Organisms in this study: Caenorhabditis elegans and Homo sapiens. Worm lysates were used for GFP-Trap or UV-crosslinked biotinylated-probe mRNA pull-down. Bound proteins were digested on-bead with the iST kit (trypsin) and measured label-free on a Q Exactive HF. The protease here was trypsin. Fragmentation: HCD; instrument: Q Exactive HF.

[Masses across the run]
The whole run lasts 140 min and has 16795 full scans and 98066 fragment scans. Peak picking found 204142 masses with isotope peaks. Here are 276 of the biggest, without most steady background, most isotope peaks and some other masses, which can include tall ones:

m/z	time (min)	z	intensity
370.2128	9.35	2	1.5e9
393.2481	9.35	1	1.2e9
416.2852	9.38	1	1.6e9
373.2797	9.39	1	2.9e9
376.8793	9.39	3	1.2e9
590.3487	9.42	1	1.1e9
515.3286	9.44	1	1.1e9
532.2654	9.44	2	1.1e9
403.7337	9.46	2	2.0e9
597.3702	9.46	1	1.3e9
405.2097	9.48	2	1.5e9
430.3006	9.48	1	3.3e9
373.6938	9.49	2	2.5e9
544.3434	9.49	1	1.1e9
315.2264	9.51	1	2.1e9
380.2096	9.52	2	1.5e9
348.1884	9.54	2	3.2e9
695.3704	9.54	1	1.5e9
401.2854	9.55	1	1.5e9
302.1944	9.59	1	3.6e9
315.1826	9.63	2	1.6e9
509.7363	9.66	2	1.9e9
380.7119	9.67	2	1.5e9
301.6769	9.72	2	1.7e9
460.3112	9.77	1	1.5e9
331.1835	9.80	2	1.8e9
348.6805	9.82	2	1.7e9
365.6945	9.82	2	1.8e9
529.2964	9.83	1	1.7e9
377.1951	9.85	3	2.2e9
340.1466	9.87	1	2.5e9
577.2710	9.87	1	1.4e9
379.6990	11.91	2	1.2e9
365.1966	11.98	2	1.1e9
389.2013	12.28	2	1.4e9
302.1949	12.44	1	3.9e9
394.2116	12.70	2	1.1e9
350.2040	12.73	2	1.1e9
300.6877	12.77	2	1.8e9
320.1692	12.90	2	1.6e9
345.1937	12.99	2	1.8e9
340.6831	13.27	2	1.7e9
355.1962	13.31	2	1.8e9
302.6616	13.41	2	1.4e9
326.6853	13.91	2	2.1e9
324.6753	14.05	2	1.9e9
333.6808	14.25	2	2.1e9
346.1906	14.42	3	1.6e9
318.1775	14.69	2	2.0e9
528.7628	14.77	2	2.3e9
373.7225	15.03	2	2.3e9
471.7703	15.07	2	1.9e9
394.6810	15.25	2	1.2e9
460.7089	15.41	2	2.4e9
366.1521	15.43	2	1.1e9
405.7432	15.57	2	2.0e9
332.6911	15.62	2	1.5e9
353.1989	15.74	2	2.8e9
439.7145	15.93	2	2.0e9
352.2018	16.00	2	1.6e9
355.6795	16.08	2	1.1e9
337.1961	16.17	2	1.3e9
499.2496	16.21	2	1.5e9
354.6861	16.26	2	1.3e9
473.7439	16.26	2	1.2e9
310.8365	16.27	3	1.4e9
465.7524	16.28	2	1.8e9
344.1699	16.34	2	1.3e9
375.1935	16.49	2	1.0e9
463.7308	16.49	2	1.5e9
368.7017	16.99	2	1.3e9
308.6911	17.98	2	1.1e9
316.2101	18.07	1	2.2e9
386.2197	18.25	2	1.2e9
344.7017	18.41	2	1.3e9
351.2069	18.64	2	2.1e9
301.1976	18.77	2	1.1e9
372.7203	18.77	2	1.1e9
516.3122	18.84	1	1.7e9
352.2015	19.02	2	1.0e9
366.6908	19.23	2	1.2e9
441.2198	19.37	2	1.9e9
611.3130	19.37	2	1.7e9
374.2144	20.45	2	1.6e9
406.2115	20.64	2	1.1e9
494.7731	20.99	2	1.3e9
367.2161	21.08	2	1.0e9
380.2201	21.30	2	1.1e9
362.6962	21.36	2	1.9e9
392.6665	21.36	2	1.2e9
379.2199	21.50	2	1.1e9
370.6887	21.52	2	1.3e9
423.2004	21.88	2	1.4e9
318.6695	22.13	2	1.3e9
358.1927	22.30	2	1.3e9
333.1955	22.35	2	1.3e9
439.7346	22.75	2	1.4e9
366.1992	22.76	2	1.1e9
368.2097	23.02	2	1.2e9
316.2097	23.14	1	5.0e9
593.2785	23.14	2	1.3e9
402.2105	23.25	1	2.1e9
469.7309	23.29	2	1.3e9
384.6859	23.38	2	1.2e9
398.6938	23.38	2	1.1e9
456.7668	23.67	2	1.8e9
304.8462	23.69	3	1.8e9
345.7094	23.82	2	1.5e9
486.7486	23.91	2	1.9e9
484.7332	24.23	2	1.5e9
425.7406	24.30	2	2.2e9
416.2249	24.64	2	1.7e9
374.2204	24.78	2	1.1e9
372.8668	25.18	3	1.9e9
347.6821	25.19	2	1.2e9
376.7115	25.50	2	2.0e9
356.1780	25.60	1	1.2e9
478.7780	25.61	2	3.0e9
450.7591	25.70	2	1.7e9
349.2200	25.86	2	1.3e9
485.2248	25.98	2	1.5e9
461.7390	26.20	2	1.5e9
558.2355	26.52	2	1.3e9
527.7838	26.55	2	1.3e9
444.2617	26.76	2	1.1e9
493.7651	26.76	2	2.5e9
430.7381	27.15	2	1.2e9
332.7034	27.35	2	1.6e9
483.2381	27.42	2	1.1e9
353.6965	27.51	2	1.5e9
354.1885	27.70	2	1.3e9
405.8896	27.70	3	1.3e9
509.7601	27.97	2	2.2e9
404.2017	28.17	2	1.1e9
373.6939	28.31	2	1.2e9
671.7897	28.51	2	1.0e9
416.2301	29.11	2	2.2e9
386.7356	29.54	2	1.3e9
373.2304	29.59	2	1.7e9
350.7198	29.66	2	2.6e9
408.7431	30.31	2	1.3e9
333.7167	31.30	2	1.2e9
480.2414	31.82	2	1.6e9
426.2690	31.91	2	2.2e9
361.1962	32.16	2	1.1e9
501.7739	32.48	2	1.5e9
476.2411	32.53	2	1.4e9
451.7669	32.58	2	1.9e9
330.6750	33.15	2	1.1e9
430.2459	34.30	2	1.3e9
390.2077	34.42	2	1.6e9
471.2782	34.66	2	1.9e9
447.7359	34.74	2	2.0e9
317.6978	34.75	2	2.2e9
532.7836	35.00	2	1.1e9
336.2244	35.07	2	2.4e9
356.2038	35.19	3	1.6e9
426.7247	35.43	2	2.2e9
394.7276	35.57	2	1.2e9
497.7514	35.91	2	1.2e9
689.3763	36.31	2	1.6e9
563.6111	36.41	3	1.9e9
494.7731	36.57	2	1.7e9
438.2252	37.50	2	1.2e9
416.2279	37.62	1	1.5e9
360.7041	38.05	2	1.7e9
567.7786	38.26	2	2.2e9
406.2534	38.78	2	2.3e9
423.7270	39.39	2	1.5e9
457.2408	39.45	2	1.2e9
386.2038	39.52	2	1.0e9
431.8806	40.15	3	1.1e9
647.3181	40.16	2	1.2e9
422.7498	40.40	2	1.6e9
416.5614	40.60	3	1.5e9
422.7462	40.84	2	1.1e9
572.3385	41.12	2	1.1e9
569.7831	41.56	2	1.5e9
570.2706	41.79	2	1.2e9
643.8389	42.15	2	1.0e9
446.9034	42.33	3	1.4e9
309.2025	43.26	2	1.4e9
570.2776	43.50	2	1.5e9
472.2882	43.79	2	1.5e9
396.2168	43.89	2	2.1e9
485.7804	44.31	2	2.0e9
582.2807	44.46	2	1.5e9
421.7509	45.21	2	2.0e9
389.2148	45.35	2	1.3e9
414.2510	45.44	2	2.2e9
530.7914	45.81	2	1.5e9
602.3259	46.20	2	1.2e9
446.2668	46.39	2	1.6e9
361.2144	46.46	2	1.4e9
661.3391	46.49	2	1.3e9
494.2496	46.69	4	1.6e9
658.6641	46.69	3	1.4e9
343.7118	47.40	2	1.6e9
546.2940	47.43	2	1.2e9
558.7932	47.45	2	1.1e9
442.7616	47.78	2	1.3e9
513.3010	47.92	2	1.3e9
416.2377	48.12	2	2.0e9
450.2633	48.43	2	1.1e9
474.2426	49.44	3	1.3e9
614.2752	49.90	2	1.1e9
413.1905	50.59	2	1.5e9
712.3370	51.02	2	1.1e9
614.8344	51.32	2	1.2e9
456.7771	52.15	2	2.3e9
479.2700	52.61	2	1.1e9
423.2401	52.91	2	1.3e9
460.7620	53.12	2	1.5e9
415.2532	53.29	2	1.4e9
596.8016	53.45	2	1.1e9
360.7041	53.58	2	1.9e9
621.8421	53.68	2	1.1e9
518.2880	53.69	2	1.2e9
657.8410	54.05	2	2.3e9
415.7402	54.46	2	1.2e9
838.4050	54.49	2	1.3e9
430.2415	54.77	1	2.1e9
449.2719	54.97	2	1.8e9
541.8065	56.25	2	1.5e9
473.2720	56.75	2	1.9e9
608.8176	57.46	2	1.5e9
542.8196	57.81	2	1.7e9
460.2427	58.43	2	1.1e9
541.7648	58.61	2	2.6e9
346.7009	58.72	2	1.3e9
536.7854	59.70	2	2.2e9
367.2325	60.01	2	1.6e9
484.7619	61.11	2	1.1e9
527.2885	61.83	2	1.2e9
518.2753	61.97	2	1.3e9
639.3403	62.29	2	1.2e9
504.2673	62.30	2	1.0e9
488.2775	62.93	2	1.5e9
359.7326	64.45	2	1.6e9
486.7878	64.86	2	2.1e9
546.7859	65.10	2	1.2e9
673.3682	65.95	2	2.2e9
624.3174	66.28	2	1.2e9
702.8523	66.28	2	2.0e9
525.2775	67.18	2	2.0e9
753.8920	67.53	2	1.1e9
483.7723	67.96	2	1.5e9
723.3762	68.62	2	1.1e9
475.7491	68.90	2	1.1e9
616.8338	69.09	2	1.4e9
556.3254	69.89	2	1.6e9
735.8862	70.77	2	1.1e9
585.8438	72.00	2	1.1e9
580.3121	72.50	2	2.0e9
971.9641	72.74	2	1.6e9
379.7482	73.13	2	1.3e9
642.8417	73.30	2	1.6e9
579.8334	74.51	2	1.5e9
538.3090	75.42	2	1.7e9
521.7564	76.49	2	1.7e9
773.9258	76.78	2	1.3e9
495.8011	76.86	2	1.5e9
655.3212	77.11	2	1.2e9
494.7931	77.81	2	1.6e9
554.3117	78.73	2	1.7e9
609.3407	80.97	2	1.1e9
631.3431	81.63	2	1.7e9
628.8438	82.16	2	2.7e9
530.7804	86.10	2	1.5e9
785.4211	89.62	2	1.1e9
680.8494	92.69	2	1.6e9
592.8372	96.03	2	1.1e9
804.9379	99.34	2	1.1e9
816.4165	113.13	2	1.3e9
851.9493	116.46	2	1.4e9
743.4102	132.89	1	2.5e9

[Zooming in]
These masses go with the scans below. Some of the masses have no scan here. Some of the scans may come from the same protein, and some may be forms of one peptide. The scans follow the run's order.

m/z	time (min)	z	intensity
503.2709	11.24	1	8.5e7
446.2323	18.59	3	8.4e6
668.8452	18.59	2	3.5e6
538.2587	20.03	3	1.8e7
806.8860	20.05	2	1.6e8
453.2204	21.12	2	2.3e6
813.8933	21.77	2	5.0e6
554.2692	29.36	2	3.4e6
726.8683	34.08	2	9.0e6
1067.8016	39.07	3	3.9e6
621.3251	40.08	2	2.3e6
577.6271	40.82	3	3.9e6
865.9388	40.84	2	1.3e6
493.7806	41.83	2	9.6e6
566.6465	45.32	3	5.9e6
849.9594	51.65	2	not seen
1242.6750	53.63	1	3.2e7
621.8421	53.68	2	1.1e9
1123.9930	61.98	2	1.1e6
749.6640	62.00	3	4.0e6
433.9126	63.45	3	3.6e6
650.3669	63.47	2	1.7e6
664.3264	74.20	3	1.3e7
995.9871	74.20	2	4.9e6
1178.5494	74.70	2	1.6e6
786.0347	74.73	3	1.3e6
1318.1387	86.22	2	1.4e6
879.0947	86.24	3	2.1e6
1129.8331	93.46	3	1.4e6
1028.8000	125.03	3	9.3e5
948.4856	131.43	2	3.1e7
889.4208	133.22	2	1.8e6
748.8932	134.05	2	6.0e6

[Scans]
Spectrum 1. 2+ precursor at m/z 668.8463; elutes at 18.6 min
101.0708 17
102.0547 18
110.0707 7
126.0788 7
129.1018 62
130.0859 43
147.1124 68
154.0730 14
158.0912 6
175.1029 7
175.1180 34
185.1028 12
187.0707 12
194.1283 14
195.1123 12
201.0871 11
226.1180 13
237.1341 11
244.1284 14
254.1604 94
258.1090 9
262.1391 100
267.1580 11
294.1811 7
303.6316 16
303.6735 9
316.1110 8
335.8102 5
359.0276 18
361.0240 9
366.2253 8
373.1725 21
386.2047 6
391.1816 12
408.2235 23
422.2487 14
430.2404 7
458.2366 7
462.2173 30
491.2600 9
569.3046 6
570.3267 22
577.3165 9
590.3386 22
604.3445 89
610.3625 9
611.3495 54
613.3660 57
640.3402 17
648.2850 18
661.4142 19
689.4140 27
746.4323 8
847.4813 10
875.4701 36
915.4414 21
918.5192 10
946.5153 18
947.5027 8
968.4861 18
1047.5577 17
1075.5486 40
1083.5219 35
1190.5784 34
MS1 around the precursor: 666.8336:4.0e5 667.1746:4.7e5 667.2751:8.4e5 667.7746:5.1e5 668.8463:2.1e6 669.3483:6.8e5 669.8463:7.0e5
Leading candidate: PRPAPAVGEAEDK
Estimated confidence: confident, 99%
Runners-up: none close
Peak assignments:
ion	m/z
y2+	262.1391
b2+	254.1604
y1+	147.1124
y1-H2O+	129.1018
y1-NH3+	130.0859
b11+	1075.5486
b9+	875.4701
y11+	1083.5219
b12+	1190.5784
y4+	462.2173
b7+	689.4140
b6+	590.3386
y3-H2O+	373.1725
y9+	915.4414
a7+	661.4142
imm E	102.0547
b10+	946.5153
y6+	648.2850
a11+	1047.5577
b4+	422.2487
y2-H2O+	244.1284
internal-GE	187.0707
y3+	391.1816
b2-NH3+	237.1341
internal-EA	201.0871
a10+	918.5192
a9+	847.4813
internal-GEA	258.1090
internal-AED	316.1110
b8+	746.4323

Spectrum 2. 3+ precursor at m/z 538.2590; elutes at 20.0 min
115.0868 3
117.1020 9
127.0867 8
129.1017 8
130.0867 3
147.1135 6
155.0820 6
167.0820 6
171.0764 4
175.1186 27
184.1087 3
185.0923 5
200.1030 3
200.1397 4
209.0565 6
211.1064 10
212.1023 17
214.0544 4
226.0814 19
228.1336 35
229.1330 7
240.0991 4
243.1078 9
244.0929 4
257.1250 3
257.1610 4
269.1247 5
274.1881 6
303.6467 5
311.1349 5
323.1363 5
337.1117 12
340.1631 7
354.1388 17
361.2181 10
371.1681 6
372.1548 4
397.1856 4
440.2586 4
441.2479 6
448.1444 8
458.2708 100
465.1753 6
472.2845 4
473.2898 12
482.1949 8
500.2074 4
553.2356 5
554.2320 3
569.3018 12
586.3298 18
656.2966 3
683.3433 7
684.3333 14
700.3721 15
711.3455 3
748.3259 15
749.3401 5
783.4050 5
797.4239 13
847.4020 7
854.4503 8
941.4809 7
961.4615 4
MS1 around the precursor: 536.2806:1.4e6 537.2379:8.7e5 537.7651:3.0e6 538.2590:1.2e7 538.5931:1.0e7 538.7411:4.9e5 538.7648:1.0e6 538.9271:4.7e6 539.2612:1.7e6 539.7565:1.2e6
Leading candidate: ENQQATSGPNQPSVR
Estimated confidence: confident, 99%
Runners-up: none close
Peak assignments:
ion	m/z
y4+	458.2708
y1+	175.1186
b2-H2O+	226.0814
y5+	586.3298
internal-PN	212.1023
b3-H2O+	354.1388
y6+	700.3721
y7+	797.4239
y5-NH3+	569.3018
y3+	361.2181
internal-NQ	243.1078
y8+	854.4503
internal-GP-CO	127.0867
b4-H2O+	482.1949
y6-NH3+	683.3433
internal-PNQ	340.1631
y9+	941.4809
y4-NH3+	441.2479
internal-PS-H2O	167.0820
y2+	274.1881
internal-NQQ	371.1681
internal-GP	155.0820
internal-GPN	269.1247
b5-H2O+	553.2356
internal-PS	185.0923
internal-GPNQ	397.1856
b3+	372.1548
b4+	500.2074
y2-NH3+	257.1610
y4-H2O+	440.2586
b2+	244.0929
internal-PN-CO	184.1087
internal-QA	200.1030
internal-QQ	257.1250

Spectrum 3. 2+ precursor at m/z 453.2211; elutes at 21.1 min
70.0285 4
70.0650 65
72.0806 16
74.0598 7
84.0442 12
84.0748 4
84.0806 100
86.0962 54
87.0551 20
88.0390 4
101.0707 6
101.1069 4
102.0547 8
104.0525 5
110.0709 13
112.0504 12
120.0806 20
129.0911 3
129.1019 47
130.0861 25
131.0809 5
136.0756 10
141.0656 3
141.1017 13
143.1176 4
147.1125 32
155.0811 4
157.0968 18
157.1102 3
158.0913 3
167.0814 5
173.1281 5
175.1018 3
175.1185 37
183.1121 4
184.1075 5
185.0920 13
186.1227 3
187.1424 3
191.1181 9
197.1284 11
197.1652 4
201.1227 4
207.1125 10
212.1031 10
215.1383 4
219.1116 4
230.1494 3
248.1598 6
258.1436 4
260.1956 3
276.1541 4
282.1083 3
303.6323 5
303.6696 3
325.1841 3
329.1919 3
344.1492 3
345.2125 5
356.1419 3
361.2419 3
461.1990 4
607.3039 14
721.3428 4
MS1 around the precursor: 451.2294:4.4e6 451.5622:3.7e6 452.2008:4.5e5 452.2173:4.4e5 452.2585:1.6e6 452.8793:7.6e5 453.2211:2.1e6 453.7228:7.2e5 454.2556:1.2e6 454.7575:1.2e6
Leading candidate: SPNPSFEK
Estimated confidence: fairly confident, 95%
Runners-up: none close
Peak assignments:
ion	m/z
imm K-NH3	84.0806
imm P	70.0650
y1-H2O+	129.1019
y1+	147.1125
y1-NH3+	130.0861
imm F	120.0806
imm N	87.0551
a2+	157.0968
y5+	607.3039
b2+	185.0920
imm E-H2O	84.0442
imm E	102.0547
b2-H2O+	167.0814
y6+	721.3428
y2-H2O+	258.1436
internal-PSFE	461.1990
imm K	101.1069
y2+	276.1541
b3-NH3+	282.1083

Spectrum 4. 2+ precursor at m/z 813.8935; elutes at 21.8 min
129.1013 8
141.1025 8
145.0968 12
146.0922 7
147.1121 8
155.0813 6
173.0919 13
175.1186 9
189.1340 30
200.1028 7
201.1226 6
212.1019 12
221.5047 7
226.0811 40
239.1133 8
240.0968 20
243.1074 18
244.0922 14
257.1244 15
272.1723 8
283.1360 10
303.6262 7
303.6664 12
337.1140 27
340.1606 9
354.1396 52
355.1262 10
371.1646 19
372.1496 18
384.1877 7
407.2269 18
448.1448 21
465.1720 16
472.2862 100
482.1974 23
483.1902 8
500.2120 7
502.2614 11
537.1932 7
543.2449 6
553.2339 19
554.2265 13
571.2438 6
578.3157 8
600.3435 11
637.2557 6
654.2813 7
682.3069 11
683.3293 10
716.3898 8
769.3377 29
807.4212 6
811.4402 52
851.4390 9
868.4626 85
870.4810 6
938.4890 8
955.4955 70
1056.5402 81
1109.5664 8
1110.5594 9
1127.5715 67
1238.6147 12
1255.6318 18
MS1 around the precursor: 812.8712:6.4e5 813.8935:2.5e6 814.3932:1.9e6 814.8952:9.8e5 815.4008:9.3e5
Relative to scan 2, the neutral mass is about 14.02 Da heavier. The peaks in common include that scan's b2+, b3+ and b4+. Moved by the same mass: scan 2's y1+ to 189.1340, y4+ to 472.2862, y5+ to 600.3435, y7+ to 811.4402, y8+ to 868.4626.
Leading candidate: ENQQATSGPNQPSVR[Methyl]
Estimated confidence: fairly confident, 90%
Runners-up: none close
Peak assignments:
ion	m/z
y4+	472.2862
y8+	868.4626
y10+	1056.5402
y9+	955.4955
y11+	1127.5715
y7+	811.4402
b3-H2O+	354.1396
b2-H2O+	226.0811
y1+	189.1340
b4-H2O+	482.1974
b5-H2O+	553.2339
internal-NQQ	371.1646
internal-NQ	243.1074
y12+	1255.6318
b3+	372.1496
internal-QQ	257.1244
b2+	244.0922
internal-AT	173.0919
internal-AT-CO	145.0968
y12-NH3+	1238.6147
internal-PN	212.1019
y5+	600.3435
b3-NH3+	355.1262
internal-PNQ	340.1606
y8-NH3+	851.4390
y11-NH3+	1110.5594
y11-H2O+	1109.5664
internal-QA	200.1028
b4+	500.2120
b6-H2O+	654.2813
internal-GP	155.0813
b5+	571.2438

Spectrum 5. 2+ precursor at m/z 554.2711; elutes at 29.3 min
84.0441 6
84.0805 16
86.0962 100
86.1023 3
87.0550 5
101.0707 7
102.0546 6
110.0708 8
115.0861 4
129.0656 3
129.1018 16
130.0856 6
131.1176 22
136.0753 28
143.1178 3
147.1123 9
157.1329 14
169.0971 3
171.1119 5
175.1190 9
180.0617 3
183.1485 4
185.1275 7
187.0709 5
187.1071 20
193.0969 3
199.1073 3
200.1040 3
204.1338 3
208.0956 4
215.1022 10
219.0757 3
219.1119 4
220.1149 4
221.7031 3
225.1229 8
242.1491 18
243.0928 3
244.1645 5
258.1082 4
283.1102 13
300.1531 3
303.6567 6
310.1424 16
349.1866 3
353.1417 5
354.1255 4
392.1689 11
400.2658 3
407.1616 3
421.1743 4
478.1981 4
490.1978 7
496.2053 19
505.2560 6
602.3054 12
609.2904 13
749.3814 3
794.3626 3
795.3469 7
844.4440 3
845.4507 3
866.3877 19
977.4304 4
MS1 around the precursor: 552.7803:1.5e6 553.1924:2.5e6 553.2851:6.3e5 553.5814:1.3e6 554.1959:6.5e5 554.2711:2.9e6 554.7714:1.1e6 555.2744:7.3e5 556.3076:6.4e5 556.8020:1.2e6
Leading candidate: IQAGEIGEM[Dioxidation]K
Estimated confidence: fairly confident, 90%
Runners-up: none close
Peak assignments:
ion	m/z
imm L/I	86.0962
y4+	496.2053
y8+	866.3877
b2+	242.1491
y1-H2O+	129.1018
imm K-NH3	84.0805
y2+	310.1424
y5+	609.2904
y1+	147.1123
b2-NH3+	225.1229
y7+	795.3469
imm Q	101.0707
y1-NH3+	130.0856
imm E-H2O	84.0441
imm E	102.0546
internal-IG	171.1119
internal-GE	187.0709
y9-NH3+	977.4304
internal-AGE	258.1082
y3-H2O+	421.1743
y4-H2O+	478.1981
internal-IG-CO	143.1178
internal-GEI	300.1531
internal-AG	129.0656
internal-QA	200.1040

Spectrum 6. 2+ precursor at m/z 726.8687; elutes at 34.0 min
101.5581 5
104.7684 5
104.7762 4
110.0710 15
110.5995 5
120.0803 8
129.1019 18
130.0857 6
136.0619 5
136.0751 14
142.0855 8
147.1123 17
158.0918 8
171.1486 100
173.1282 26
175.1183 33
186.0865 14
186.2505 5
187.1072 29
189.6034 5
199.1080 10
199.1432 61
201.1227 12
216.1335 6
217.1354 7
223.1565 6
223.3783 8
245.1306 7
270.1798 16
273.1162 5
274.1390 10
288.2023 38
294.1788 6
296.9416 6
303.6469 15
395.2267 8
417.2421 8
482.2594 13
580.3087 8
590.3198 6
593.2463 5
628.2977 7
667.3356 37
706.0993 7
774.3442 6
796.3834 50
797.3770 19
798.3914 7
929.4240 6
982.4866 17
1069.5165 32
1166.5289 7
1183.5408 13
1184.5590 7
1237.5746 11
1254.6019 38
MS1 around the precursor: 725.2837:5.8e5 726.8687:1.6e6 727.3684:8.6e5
Leading candidate: VVANSK[Carboxymethyl]ESYELR
Estimated confidence: leaning, 75%
Runners-up: none close
Peak assignments:
ion	m/z
a2+	171.1486
b2+	199.1432
y6+	796.3834
y10+	1254.6019
y2+	288.2023
y5+	667.3356
y1+	175.1183
y8+	1069.5165
y7+	982.4866
b3+	270.1798
internal-AN	186.0865
imm Y	136.0751
y9+	1183.5408
y10-NH3+	1237.5746
internal-SK[Carboxymethyl]	274.1390
y4+	580.3087
y3+	417.2421
y1-NH3+	158.0918
y9-NH3+	1166.5289
internal-ANS	273.1162

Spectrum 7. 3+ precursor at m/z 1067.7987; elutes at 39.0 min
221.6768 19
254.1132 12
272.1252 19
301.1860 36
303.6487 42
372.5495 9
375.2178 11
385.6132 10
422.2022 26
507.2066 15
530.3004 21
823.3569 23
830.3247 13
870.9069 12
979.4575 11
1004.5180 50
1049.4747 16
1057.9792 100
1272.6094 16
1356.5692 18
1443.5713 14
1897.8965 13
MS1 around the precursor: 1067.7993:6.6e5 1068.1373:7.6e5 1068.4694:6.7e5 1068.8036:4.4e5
Leading candidate: SPSPSSPAAVNHHSSSDISPVSNESTSSS[Phospho]PGK
Estimated confidence: doubtful, 35%
Runners-up: SPSPSSPAAVNHHSSSDISPVSNESTS[Phospho]SSPGK - doubtful, 5%; SPSPSSPAAVNHHSSSDISPVSNESTSS[Phospho]SPGK - doubtful, 5%; SPSPSSPAAVNHHSSSDISPVSNES[Phospho]TSSSPGK - doubtful, 5%
Peak assignments under the best match:
ion	m/z
y3+	301.1860
b17++	823.3569
b3+	272.1252
y13+	1356.5692
y14+	1443.5713
y8+	830.3247
b3-H2O+	254.1132
b18-H2O++	870.9069

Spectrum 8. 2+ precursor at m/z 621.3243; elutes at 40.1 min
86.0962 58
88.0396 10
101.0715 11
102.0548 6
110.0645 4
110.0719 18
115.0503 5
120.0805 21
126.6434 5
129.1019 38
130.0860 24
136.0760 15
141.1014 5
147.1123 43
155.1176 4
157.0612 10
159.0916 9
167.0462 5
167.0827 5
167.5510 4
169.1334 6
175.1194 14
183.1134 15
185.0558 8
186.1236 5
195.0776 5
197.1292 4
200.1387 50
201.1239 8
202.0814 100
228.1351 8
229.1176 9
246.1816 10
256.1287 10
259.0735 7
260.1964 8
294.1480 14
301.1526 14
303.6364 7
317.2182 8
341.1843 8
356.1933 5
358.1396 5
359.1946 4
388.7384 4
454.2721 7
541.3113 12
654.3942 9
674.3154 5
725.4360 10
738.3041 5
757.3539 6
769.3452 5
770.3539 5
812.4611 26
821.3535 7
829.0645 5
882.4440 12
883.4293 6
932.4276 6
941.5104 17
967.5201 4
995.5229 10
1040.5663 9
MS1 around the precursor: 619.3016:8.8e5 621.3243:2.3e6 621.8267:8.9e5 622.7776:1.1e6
Leading candidate: SNVESALSHGLK
Estimated confidence: confident, 99%
Runners-up: none close
Peak assignments:
ion	m/z
b2+	202.0814
imm L/I	86.0962
y1+	147.1123
y1-H2O+	129.1019
y8+	812.4611
y1-NH3+	130.0860
imm H	110.0719
y9+	941.5104
internal-LS-H2O	183.1134
b3+	301.1526
y5+	541.3113
y7+	725.4360
y6+	654.3942
y10+	1040.5663
internal-VE	229.1176
b2-NH3+	185.0558
y2+	260.1964
y3+	317.2182
internal-LS	201.1239
y4+	454.2721
imm E	102.0548
b8-H2O+	770.3539
internal-SALS	359.1946

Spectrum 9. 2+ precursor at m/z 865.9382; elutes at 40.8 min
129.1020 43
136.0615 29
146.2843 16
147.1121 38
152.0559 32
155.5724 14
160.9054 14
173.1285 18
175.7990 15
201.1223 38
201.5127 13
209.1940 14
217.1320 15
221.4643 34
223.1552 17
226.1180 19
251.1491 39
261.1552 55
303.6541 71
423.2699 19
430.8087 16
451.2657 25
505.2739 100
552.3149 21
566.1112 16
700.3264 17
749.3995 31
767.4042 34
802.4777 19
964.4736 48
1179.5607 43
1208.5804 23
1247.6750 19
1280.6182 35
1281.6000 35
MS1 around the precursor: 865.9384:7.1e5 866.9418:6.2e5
Leading candidate: TVLHTGSAPSSSTPFNK
Estimated confidence: fairly confident, 90%
Runners-up: none close
Peak assignments:
ion	m/z
y4+	505.2739
y2+	261.1552
y9+	964.4736
y1-H2O+	129.1020
y12+	1179.5607
internal-LH	251.1491
y1+	147.1121
b2+	201.1223
y13+	1280.6182
b8+	767.4042
b8-H2O+	749.3995
b4+	451.2657
b13-H2O+	1208.5804
b5+	552.3149
a4+	423.2699
a2+	173.1285
internal-LH-CO	223.1552
y14-H2O++	700.3264

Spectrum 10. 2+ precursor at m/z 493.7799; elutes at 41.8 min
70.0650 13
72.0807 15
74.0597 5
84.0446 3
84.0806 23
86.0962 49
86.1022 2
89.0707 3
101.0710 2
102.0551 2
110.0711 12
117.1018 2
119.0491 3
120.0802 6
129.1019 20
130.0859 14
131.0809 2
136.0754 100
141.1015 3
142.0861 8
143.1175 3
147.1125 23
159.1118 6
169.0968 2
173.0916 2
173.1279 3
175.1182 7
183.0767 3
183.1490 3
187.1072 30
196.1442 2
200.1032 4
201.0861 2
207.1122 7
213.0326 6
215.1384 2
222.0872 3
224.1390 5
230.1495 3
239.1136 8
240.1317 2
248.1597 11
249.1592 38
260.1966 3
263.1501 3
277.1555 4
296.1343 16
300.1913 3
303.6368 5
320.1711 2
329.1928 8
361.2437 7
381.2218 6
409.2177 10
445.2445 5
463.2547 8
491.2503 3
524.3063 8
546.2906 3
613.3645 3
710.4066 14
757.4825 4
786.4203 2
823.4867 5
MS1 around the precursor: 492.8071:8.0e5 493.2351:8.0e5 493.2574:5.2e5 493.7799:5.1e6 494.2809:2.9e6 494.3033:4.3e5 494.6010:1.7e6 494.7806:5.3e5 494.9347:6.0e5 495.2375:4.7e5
Leading candidate: YLK[Carboxymethyl]YLTK
Estimated confidence: leaning, 75%
Runners-up: none close
Peak assignments:
ion	m/z
imm Y	136.0754
imm L/I	86.0962
a2+	249.1592
imm K-NH3	84.0806
y1+	147.1125
y1-H2O+	129.1019
y1-NH3+	130.0859
y5+	710.4066
y2+	248.1597
y4+	524.3063
b3+	463.2547
y3+	361.2437
imm T	74.0597
b3-H2O+	445.2445
y6+	823.4867
b2+	277.1555
internal-LK[Carboxymethyl]	300.1913
y2-H2O+	230.1495
internal-LT	215.1384

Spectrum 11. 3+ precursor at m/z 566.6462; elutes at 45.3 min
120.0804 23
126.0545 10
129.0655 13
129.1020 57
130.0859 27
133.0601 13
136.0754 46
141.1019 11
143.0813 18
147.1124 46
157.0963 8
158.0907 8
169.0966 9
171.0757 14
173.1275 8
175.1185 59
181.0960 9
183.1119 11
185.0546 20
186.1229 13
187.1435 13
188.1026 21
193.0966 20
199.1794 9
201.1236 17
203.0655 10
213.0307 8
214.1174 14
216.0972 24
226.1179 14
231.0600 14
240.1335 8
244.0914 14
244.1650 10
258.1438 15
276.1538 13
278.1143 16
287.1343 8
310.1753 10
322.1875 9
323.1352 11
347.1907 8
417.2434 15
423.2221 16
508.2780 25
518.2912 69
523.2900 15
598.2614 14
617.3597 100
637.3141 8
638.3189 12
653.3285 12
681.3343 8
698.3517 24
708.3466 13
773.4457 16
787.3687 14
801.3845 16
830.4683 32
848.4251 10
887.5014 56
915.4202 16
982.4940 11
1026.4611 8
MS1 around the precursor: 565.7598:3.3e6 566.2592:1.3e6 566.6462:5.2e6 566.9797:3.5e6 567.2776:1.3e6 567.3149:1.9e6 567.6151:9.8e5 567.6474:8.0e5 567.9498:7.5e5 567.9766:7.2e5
Leading candidate: VNGK[Carbamidomethyl]AGNLGGGVVTIER
Estimated confidence: leaning, 65%
Runners-up: [Carbamidomethyl]-VNGKAGNLGGGVVTIER - doubtful, 10%
Peak assignments under the best match:
ion	m/z
y5+	617.3597
y4+	518.2912
y1+	175.1185
y9+	887.5014
y8+	830.4683
b7+	698.3517
y7+	773.4457
y3+	417.2434
b2+	214.1174
a2+	186.1229
b11+	982.4940
b7-NH3+	681.3343
y1-NH3+	158.0907
y2-NH3+	287.1343

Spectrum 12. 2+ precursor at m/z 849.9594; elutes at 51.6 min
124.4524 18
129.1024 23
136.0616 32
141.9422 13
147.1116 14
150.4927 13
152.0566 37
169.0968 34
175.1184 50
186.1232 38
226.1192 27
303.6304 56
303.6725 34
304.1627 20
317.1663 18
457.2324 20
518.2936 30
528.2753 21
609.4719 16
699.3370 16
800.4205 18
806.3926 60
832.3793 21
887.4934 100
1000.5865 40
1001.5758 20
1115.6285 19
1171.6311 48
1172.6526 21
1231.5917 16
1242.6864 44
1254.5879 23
Leading candidate: VNGK[Carboxymethyl]AGNLGGGVVTIER
Estimated confidence: leaning, 70%
Runners-up: none close
Peak assignments:
ion	m/z
y9+	887.4934
y1+	175.1184
y12+	1171.6311
y13+	1242.6864
y10+	1000.5865
a2+	186.1232
y4+	518.2936
b5+	528.2753
b4+	457.2324
y2+	304.1627
y16++	800.4205
b7+	699.3370

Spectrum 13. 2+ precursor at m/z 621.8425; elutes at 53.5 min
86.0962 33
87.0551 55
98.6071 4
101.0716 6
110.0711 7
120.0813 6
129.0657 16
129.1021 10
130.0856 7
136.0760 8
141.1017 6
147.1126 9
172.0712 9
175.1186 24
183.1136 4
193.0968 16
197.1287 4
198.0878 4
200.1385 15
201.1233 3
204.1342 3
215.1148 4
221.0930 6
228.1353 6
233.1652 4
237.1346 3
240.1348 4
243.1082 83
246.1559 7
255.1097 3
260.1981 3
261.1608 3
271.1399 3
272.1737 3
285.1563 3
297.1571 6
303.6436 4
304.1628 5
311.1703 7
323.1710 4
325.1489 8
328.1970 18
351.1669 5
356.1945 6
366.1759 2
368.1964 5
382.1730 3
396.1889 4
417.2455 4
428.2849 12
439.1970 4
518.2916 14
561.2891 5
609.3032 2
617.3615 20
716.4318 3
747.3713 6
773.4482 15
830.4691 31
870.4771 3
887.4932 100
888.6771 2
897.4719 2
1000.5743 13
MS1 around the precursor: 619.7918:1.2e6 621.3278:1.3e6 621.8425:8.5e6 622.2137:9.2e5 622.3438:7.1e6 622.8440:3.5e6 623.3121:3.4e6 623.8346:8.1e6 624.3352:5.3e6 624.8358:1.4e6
Leading candidate: AGNLGGGVVTIER
Estimated confidence: confident, 99%
Runners-up: none close
Peak assignments:
ion	m/z
y9+	887.4932
b3+	243.1082
imm N	87.0551
imm L/I	86.0962
y8+	830.4691
y1+	175.1186
y5+	617.3615
a4+	328.1970
b2+	129.0657
internal-NL-CO	200.1385
y7+	773.4482
y4+	518.2916
y10+	1000.5743
internal-GN	172.0712
b4+	356.1945
a2+	101.0716
internal-NL	228.1353
y2+	304.1628
internal-VT-H2O	183.1136
a3+	215.1148
b5-NH3+	396.1889
y3+	417.2455
internal-GNL	285.1563
internal-VT	201.1233
y6+	716.4318
internal-GGGV	271.1399
b8-NH3+	609.3032

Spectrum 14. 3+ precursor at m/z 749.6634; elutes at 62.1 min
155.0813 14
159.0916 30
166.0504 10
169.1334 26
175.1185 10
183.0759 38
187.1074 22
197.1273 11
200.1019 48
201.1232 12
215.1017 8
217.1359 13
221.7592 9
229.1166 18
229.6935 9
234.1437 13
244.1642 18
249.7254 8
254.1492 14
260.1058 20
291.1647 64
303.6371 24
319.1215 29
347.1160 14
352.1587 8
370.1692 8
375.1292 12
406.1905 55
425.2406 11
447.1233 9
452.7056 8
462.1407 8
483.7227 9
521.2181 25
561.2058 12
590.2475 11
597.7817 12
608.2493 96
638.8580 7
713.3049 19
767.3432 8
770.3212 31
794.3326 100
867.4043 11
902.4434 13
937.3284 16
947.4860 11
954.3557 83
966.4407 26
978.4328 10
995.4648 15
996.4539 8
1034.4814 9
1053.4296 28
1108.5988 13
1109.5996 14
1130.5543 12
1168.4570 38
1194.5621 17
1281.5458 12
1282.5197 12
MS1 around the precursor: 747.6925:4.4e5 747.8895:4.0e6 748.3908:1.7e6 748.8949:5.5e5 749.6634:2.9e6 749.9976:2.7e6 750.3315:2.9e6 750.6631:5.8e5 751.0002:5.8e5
Leading candidate: AQQM[Oxidation]HTGPVLDVC[Carbamidomethyl]WSDDGSK
Estimated confidence: confident, 99%
Runners-up: none close
Peak assignments:
ion	m/z
y7+	794.3326
y6+	608.2493
y8+	954.3557
y3+	291.1647
y4+	406.1905
b2+	200.1019
b2-NH3+	183.0759
y10+	1168.4570
b7+	770.3212
imm W	159.0916
internal-C[Carbamidomethyl]W-CO	319.1215
y9+	1053.4296
b9+	966.4407
internal-PV-CO	169.1334
y5+	521.2181
internal-DV-CO	187.1074
internal-VC[Carbamidomethyl]	260.1058
b6+	713.3049
internal-LD	229.1166
b11+	1194.5621
y8-NH3+	937.3284
internal-GPV	254.1492
internal-C[Carbamidomethyl]W	347.1160
internal-GP	155.0813
b9-CH4SO+	902.4434
y2+	234.1437
b11-CH4SO+	1130.5543
b11++	597.7817
y11+	1281.5458
internal-DVC[Carbamidomethyl]	375.1292
internal-LD-CO	201.1232
internal-DVC[Carbamidomethyl]W	561.2058
y6-H2O+	590.2475
internal-PV	197.1273
internal-PVLD	425.2406
b9++	483.7227
internal-DV	215.1017

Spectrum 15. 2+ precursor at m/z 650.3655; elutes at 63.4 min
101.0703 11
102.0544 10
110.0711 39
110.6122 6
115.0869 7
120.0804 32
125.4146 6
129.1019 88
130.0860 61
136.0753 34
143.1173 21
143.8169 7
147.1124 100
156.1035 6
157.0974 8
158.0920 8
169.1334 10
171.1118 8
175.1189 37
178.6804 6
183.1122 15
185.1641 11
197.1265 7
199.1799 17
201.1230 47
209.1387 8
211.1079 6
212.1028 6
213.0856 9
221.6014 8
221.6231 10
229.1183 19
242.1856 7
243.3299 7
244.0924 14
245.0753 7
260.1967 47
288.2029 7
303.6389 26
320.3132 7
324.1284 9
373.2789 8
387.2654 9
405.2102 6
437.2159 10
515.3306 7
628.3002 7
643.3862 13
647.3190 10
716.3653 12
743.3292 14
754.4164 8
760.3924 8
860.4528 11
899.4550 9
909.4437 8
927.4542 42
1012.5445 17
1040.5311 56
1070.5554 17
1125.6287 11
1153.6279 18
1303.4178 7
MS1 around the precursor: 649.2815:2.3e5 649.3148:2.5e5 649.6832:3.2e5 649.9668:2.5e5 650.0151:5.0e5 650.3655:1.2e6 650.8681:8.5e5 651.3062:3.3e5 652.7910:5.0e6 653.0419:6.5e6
Leading candidate: ENLDRDIALLK
Estimated confidence: fairly confident, 90%
Runners-up: none close
Peak assignments:
ion	m/z
y1+	147.1124
y1-H2O+	129.1019
y1-NH3+	130.0860
b9+	1040.5311
y2+	260.1967
b8+	927.4542
b10+	1153.6279
a9+	1012.5445
b2+	244.0924
b6+	743.3292
a10+	1125.6287
a1+	102.0544
a8+	899.4550
y3+	373.2789
b8-H2O+	909.4437
y2-H2O+	242.1856
b5+	628.3002

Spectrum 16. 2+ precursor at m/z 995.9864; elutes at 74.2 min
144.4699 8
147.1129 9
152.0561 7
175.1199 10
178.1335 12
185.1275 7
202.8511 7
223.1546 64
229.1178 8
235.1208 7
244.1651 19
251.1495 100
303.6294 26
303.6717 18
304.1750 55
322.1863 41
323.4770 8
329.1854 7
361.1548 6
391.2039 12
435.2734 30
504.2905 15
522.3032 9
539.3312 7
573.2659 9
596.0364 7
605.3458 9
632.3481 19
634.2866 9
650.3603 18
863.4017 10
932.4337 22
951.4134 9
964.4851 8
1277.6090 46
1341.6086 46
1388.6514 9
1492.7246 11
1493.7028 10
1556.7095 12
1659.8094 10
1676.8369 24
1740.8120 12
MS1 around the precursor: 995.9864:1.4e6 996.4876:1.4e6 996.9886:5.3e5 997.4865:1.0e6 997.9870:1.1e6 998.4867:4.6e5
Leading candidate: HLALSQPFSFTQQDM[Oxidation]PK
Estimated confidence: confident, 99%
Runners-up: none close
Peak assignments:
ion	m/z
b2+	251.1495
a2+	223.1546
b3-H2O+	304.1750
y11+	1341.6086
y11-CH4SO+	1277.6090
b3+	322.1863
b4+	435.2734
y15-CH4SO+	1676.8369
b6-H2O+	632.3481
y2+	244.1651
b6+	650.3603
b5-H2O+	504.2905
y13+	1556.7095
y15+	1740.8120
y3+	391.2039
y7+	863.4017
y5+	634.2866
y1+	147.1129
b5+	522.3032
b9-NH3+	964.4851
internal-LA	185.1275

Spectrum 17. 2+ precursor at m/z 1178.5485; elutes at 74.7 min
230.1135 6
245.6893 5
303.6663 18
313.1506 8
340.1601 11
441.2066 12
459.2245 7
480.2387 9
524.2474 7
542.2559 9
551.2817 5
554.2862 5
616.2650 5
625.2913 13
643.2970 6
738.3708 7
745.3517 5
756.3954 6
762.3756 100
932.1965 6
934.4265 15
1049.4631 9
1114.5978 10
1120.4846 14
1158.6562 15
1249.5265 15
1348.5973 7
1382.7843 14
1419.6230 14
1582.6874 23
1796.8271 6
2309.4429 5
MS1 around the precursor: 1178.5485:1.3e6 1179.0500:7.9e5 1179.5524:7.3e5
Leading candidate: GATGATTTIYAVEADGDPNAGFEK
Estimated confidence: confident, 99%
Runners-up: none close
Peak assignments:
ion	m/z
y7+	762.3756
y15+	1582.6874
y9+	934.4265
y12+	1249.5265
y11+	1120.4846
y14+	1419.6230
b6-H2O+	441.2066
b5-H2O+	340.1601
b7-H2O+	542.2559
y4+	480.2387
y10+	1049.4631
b6+	459.2245
y13+	1348.5973
b8-H2O+	643.2970
b3+	230.1135
b9-H2O+	756.3954
y17+	1796.8271
y7-NH3+	745.3517
y12-H2O++	616.2650
y5+	551.2817

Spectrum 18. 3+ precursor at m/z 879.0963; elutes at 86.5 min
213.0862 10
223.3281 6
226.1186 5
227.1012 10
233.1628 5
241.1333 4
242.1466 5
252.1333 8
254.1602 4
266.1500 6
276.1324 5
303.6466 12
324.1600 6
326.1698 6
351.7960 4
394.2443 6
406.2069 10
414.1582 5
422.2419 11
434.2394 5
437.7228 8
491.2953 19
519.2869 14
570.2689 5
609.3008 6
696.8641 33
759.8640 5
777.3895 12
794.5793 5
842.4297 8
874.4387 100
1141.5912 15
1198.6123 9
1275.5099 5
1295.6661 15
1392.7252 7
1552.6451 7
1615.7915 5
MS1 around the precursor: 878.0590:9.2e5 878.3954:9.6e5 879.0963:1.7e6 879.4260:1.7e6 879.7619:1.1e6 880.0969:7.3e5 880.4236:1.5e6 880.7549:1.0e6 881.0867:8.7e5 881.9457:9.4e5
Leading candidate: ETIQGTGSWGPEPPGPGIPPAYSSPR
Estimated confidence: fairly confident, 90%
Runners-up: none close
Peak assignments:
ion	m/z
y8+	874.4387
y14++	696.8641
y13+	1295.6661
y11+	1141.5912
internal-PPGPGI	519.2869
y7+	777.3895
b2-H2O+	213.0862
internal-PPGPG	406.2069
internal-PE	227.1012
y12+	1198.6123
internal-PPG	252.1333
y8++	437.7228
y14+	1392.7252
y5+	609.3008
b3-H2O+	326.1698
internal-PPA	266.1500
internal-IQ	242.1466
y2-H2O+	254.1602

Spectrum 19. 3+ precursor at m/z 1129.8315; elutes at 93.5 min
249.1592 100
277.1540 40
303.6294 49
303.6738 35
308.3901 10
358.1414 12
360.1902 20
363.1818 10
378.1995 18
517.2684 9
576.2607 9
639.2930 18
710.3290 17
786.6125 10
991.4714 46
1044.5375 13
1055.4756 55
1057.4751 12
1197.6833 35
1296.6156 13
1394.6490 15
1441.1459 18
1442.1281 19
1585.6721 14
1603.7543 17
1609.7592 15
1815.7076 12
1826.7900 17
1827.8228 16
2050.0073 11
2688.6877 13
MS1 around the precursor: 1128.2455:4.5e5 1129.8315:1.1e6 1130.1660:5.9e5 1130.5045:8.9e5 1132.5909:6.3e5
Leading candidate: YITEPEMVFEEHEVNEDIQPM[Oxidation]TAFESEK
Estimated confidence: fairly confident, 90%
Runners-up: none close
Peak assignments:
ion	m/z
a2+	249.1592
y9+	1055.4756
y9-CH4SO+	991.4714
b2+	277.1540
b3-H2O+	360.1902
y5+	639.2930
y24++	1441.1459
b3+	378.1995
y6+	710.3290
y11+	1296.6156
internal-PEM	358.1414
y3+	363.1818

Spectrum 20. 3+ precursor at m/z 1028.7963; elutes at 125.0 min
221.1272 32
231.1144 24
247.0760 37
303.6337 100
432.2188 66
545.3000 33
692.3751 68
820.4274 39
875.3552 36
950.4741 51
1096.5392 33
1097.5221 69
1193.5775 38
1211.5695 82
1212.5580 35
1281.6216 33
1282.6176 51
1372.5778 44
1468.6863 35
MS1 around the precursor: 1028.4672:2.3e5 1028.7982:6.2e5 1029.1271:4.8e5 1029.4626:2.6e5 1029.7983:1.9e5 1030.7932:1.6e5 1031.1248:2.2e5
Leading candidate: FTLDC[Carbamidomethyl]THPVEDGIMDAAN[Deamidated]FEQFLQER
Estimated confidence: fairly confident, 85%
Runners-up: none close
Peak assignments:
ion	m/z
y9+	1211.5695
y5+	692.3751
y3+	432.2188
y10+	1282.6176
b12+	1372.5778
y6+	820.4274
y9-H2O+	1193.5775
internal-MD	247.0760
b7+	875.3552
y12+	1468.6863
y8+	1096.5392
y4+	545.3000
a2+	221.1272
b2-H2O+	231.1144

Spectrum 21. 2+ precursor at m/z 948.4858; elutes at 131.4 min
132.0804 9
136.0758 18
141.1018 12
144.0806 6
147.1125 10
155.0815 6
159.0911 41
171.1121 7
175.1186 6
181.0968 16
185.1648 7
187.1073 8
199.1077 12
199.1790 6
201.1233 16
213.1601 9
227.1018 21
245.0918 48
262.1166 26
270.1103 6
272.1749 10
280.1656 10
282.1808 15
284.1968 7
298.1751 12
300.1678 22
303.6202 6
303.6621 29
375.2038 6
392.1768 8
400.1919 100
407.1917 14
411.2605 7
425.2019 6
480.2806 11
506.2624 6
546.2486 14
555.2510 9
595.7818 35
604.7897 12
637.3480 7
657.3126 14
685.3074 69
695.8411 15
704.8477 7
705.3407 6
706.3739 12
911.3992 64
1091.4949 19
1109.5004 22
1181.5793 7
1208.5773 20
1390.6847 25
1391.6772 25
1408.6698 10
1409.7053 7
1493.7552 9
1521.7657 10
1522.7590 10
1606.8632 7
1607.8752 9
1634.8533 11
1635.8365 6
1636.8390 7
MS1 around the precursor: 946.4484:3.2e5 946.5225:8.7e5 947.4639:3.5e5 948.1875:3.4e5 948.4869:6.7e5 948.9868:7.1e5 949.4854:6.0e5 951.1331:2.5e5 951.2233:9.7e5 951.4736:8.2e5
Leading candidate: RGADPGMPEPTVLSLLWG
Estimated confidence: fairly confident, 90%
Runners-up: none close
Peak assignments:
ion	m/z
b4+	400.1919
b7+	685.3074
b9+	911.3992
imm W	159.0911
b12-H2O++	595.7818
y2+	262.1166
b14-NH3+	1391.6772
b14-H2O+	1390.6847
b11+	1109.5004
internal-LW	300.1678
internal-PE	227.1018
b12+	1208.5773
b11-H2O+	1091.4949
internal-TV	201.1233
internal-PT-H2O	181.0968
b14-H2O++	695.8411
b11-H2O++	546.2486
a7+	657.3126
internal-PT	199.1077
b12++	604.7897
internal-PTV	298.1751
b16+	1634.8533
b15+ iso1	1522.7590
internal-PTV-H2O	280.1656
b15+	1521.7657
internal-LW-CO	272.1749
b14+	1408.6698
b11++	555.2510
a16+ iso1	1607.8752
internal-VL	213.1601
internal-PTVL	411.2605
internal-VL-CO	185.1648
internal-PT-CO	171.1121
b14++	704.8477
a16+	1606.8632
internal-PG	155.0815
internal-PEPT	425.2019
y3+	375.2038

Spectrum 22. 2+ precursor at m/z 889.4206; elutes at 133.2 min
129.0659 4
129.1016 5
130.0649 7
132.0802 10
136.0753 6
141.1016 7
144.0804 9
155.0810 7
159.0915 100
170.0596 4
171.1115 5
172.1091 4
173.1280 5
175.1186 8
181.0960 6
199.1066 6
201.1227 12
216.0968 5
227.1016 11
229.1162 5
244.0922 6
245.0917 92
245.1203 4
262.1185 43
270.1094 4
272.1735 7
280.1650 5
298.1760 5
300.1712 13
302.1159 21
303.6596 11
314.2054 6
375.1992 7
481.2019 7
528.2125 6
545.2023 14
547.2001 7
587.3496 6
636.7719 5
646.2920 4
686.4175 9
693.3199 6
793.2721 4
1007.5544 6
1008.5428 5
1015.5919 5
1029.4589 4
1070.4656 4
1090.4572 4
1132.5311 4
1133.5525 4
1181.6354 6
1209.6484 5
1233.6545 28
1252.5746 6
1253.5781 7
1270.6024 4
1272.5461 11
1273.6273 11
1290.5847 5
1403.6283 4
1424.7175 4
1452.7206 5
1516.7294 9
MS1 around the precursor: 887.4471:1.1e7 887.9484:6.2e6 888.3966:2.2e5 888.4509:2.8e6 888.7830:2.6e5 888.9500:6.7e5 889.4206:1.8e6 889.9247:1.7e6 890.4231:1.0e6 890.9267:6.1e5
Against scan 21, this peptide measures about 118.13 Da lighter. The peaks in common include that scan's y2+ and y3+. Moved by the same mass: that scan's b9+ to 793.2721 (b8+ here), b12+ to 1090.4572 (b11+ here), b15+ to 1403.6283 (b14+ here), b16+ to 1516.7294 (b15+ here).
Leading candidate: GADPGM[Oxidation]PEPTVLSLLWG + a sodium ion in place of a proton (+21.982 Da) (site open)
Estimated confidence: leaning, 75%
Runners-up: GADP[Oxidation]GMPEPTVLSLLWG plus a sodium ion in place of a proton (+21.982 Da), site not determined - doubtful, 10%
Peak assignments under the best match:
ion	m/z
imm W	159.0915
y2+	262.1185
y11+	1233.6545
internal-PGM[Oxidation]	302.1159
b6+	545.2023
b13-H2O+	1272.5461
b15+	1516.7294
b6-CH4SO+	481.2019
y3+	375.1992
internal-TVL	314.2054
b3+	244.0922
b13+	1290.5847
internal-PTV-H2O	280.1650
a3+	216.0968
internal-PTV	298.1760
internal-DPG	270.1094
b11+	1090.4572
b8+	793.2721
b14+	1403.6283
b2+	129.0659

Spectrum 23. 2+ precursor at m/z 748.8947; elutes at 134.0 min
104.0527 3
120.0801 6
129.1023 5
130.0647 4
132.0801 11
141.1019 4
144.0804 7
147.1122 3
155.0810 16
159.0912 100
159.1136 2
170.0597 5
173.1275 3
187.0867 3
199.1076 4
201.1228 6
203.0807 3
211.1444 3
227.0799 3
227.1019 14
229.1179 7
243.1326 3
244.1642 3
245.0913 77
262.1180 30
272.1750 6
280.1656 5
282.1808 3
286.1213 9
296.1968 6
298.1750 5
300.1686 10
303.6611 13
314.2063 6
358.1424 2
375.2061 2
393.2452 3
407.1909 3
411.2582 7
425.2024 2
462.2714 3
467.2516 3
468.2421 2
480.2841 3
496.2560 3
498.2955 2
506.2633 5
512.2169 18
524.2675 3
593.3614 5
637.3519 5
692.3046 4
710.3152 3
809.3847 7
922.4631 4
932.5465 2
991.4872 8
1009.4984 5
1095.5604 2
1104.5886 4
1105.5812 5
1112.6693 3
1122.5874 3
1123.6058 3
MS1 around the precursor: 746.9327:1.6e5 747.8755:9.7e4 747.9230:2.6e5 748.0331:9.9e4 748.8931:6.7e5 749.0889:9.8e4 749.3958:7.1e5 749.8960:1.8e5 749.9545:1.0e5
Against scan 21, this peptide measures about 399.18 Da lighter. Shared peaks include that scan's y2+ and y3+. Shifted by that mass: that scan's b7+ to 286.1213 (b3+ here), b9+ to 512.2169 (b5+ here), b11+ to 710.3152 (b7+ here), b12+ to 809.3847 (b8+ here), b14+ to 1009.4984 (b10+ here).
Leading candidate: PGMPEPTVLSLLWG
Estimated confidence: confident, 99%
Runners-up: none close
Peak assignments:
ion	m/z
imm W	159.0912
y2+	262.1180
b5+	512.2169
b2+	155.0810
internal-PE	227.1019
internal-LW	300.1686
b3+	286.1213
b10-H2O+	991.4872
b8+	809.3847
internal-PTVL	411.2582
internal-TVL	314.2063
internal-TVL-H2O	296.1968
internal-TV	201.1228
internal-LW-CO	272.1750
internal-PEPTVL	637.3519
internal-PTV	298.1750
b10+	1009.4984
internal-PTV-H2O	280.1656
b9+	922.4631
b7-H2O+	692.3046
internal-PT	199.1076
b11+	1122.5874
internal-PEPTV	524.2675
imm M	104.0527
internal-TV-CO	173.1275
b7+	710.3152
internal-PEPT	425.2024
internal-MPE	358.1424
y3+	375.2061

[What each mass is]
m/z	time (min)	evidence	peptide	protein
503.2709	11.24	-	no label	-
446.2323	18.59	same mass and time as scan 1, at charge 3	PRPAPAVGEAEDK	YBX3
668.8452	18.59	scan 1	PRPAPAVGEAEDK	YBX3
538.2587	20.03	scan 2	ENQQATSGPNQPSVR	YBX3
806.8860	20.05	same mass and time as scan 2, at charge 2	ENQQATSGPNQPSVR	YBX3
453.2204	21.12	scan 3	SPNPSFEK	DHX29
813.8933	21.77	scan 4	ENQQATSGPNQPSVR[Methyl]	YBX3
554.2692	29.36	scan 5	IQAGEIGEM[Dioxidation]K	YBX3
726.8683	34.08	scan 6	VVANSK[Carboxymethyl]ESYELR (uncertain)	RPL22, if the peptide is right
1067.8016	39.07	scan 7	SPSPSSPAAVNHHSSSDISPVSNESTSSS[Phospho]PGK (only a guess)	PEX14, if the peptide is right
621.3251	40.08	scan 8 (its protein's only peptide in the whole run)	SNVESALSHGLK	NOL8 (rests on one peptide)
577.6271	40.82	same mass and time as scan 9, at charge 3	TVLHTGSAPSSSTPFNK	CHD1
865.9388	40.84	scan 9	TVLHTGSAPSSSTPFNK	CHD1
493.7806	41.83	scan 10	YLK[Carboxymethyl]YLTK (uncertain)	RPL22 (or a close relative), if the peptide is right
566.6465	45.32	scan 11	VNGK[Carbamidomethyl]AGNLGGGVVTIER (uncertain)	RPL22, if the peptide is right
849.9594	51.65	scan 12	VNGK[Carboxymethyl]AGNLGGGVVTIER (uncertain)	RPL22, if the peptide is right
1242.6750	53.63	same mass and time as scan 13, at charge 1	AGNLGGGVVTIER	RPL22
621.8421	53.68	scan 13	AGNLGGGVVTIER	RPL22
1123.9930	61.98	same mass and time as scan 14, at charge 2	AQQM[Oxidation]HTGPVLDVC[Carbamidomethyl]WSDDGSK	RAE1
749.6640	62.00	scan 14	AQQM[Oxidation]HTGPVLDVC[Carbamidomethyl]WSDDGSK	RAE1
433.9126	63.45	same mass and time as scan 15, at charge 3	ENLDRDIALLK	F2 of Bos taurus, a contaminant
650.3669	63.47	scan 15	ENLDRDIALLK	F2 of Bos taurus, a contaminant
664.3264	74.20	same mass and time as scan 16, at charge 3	HLALSQPFSFTQQDM[Oxidation]PK	SENP3
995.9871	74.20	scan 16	HLALSQPFSFTQQDM[Oxidation]PK	SENP3
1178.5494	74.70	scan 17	GATGATTTIYAVEADGDPNAGFEK	CHD1
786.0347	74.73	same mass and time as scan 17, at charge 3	GATGATTTIYAVEADGDPNAGFEK	CHD1
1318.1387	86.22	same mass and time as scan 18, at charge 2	ETIQGTGSWGPEPPGPGIPPAYSSPR	SENP3
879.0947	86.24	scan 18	ETIQGTGSWGPEPPGPGIPPAYSSPR	SENP3
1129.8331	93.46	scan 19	YITEPEMVFEEHEVNEDIQPM[Oxidation]TAFESEK	GRSF1
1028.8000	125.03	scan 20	FTLDC[Carbamidomethyl]THPVEDGIMDAAN[Deamidated]FEQFLQER	RPL22
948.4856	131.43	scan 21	RGADPGMPEPTVLSLLWG	TOMM7
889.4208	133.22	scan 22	GADPGM[Oxidation]PEPTVLSLLWG plus a sodium ion in place of a proton (+21.982 Da), site not determined (site uncertain)	TOMM7
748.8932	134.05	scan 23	PGMPEPTVLSLLWG	TOMM7

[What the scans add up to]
- Scans 1, 2, 4 and 5: 3 peptides of Y-box-binding protein 3 (YBX3, P16989, Homo sapiens). These scans cover residues 259-268 and 299-326 of its 372 residues.
- Scans 9 and 17: 2 peptides of Chromodomain-helicase-DNA-binding protein 1 (CHD1, O14646, Homo sapiens). These scans cover residues 286-309 and 946-962 of its 1710 residues.
- Scans 13 and 20: 2 peptides of Large ribosomal subunit protein eL22 (RPL22, P35268, Homo sapiens). These scans cover residues 21-46 and 53-65 of its 128 residues. Scans 6, 10, 11 and 12 may belong here too.
- Scans 16 and 18: 2 peptides of Sentrin-specific protease 3 (SENP3, Q9H4L4, Homo sapiens). These scans cover residues 3-28 and 542-558 of its 574 residues.
- Scans 21, 22 and 23: 3 peptides of Mitochondrial import receptor subunit TOM7 homolog (TOMM7, Q9P0U1, Homo sapiens). These scans cover residues 38-55 of its 55 residues.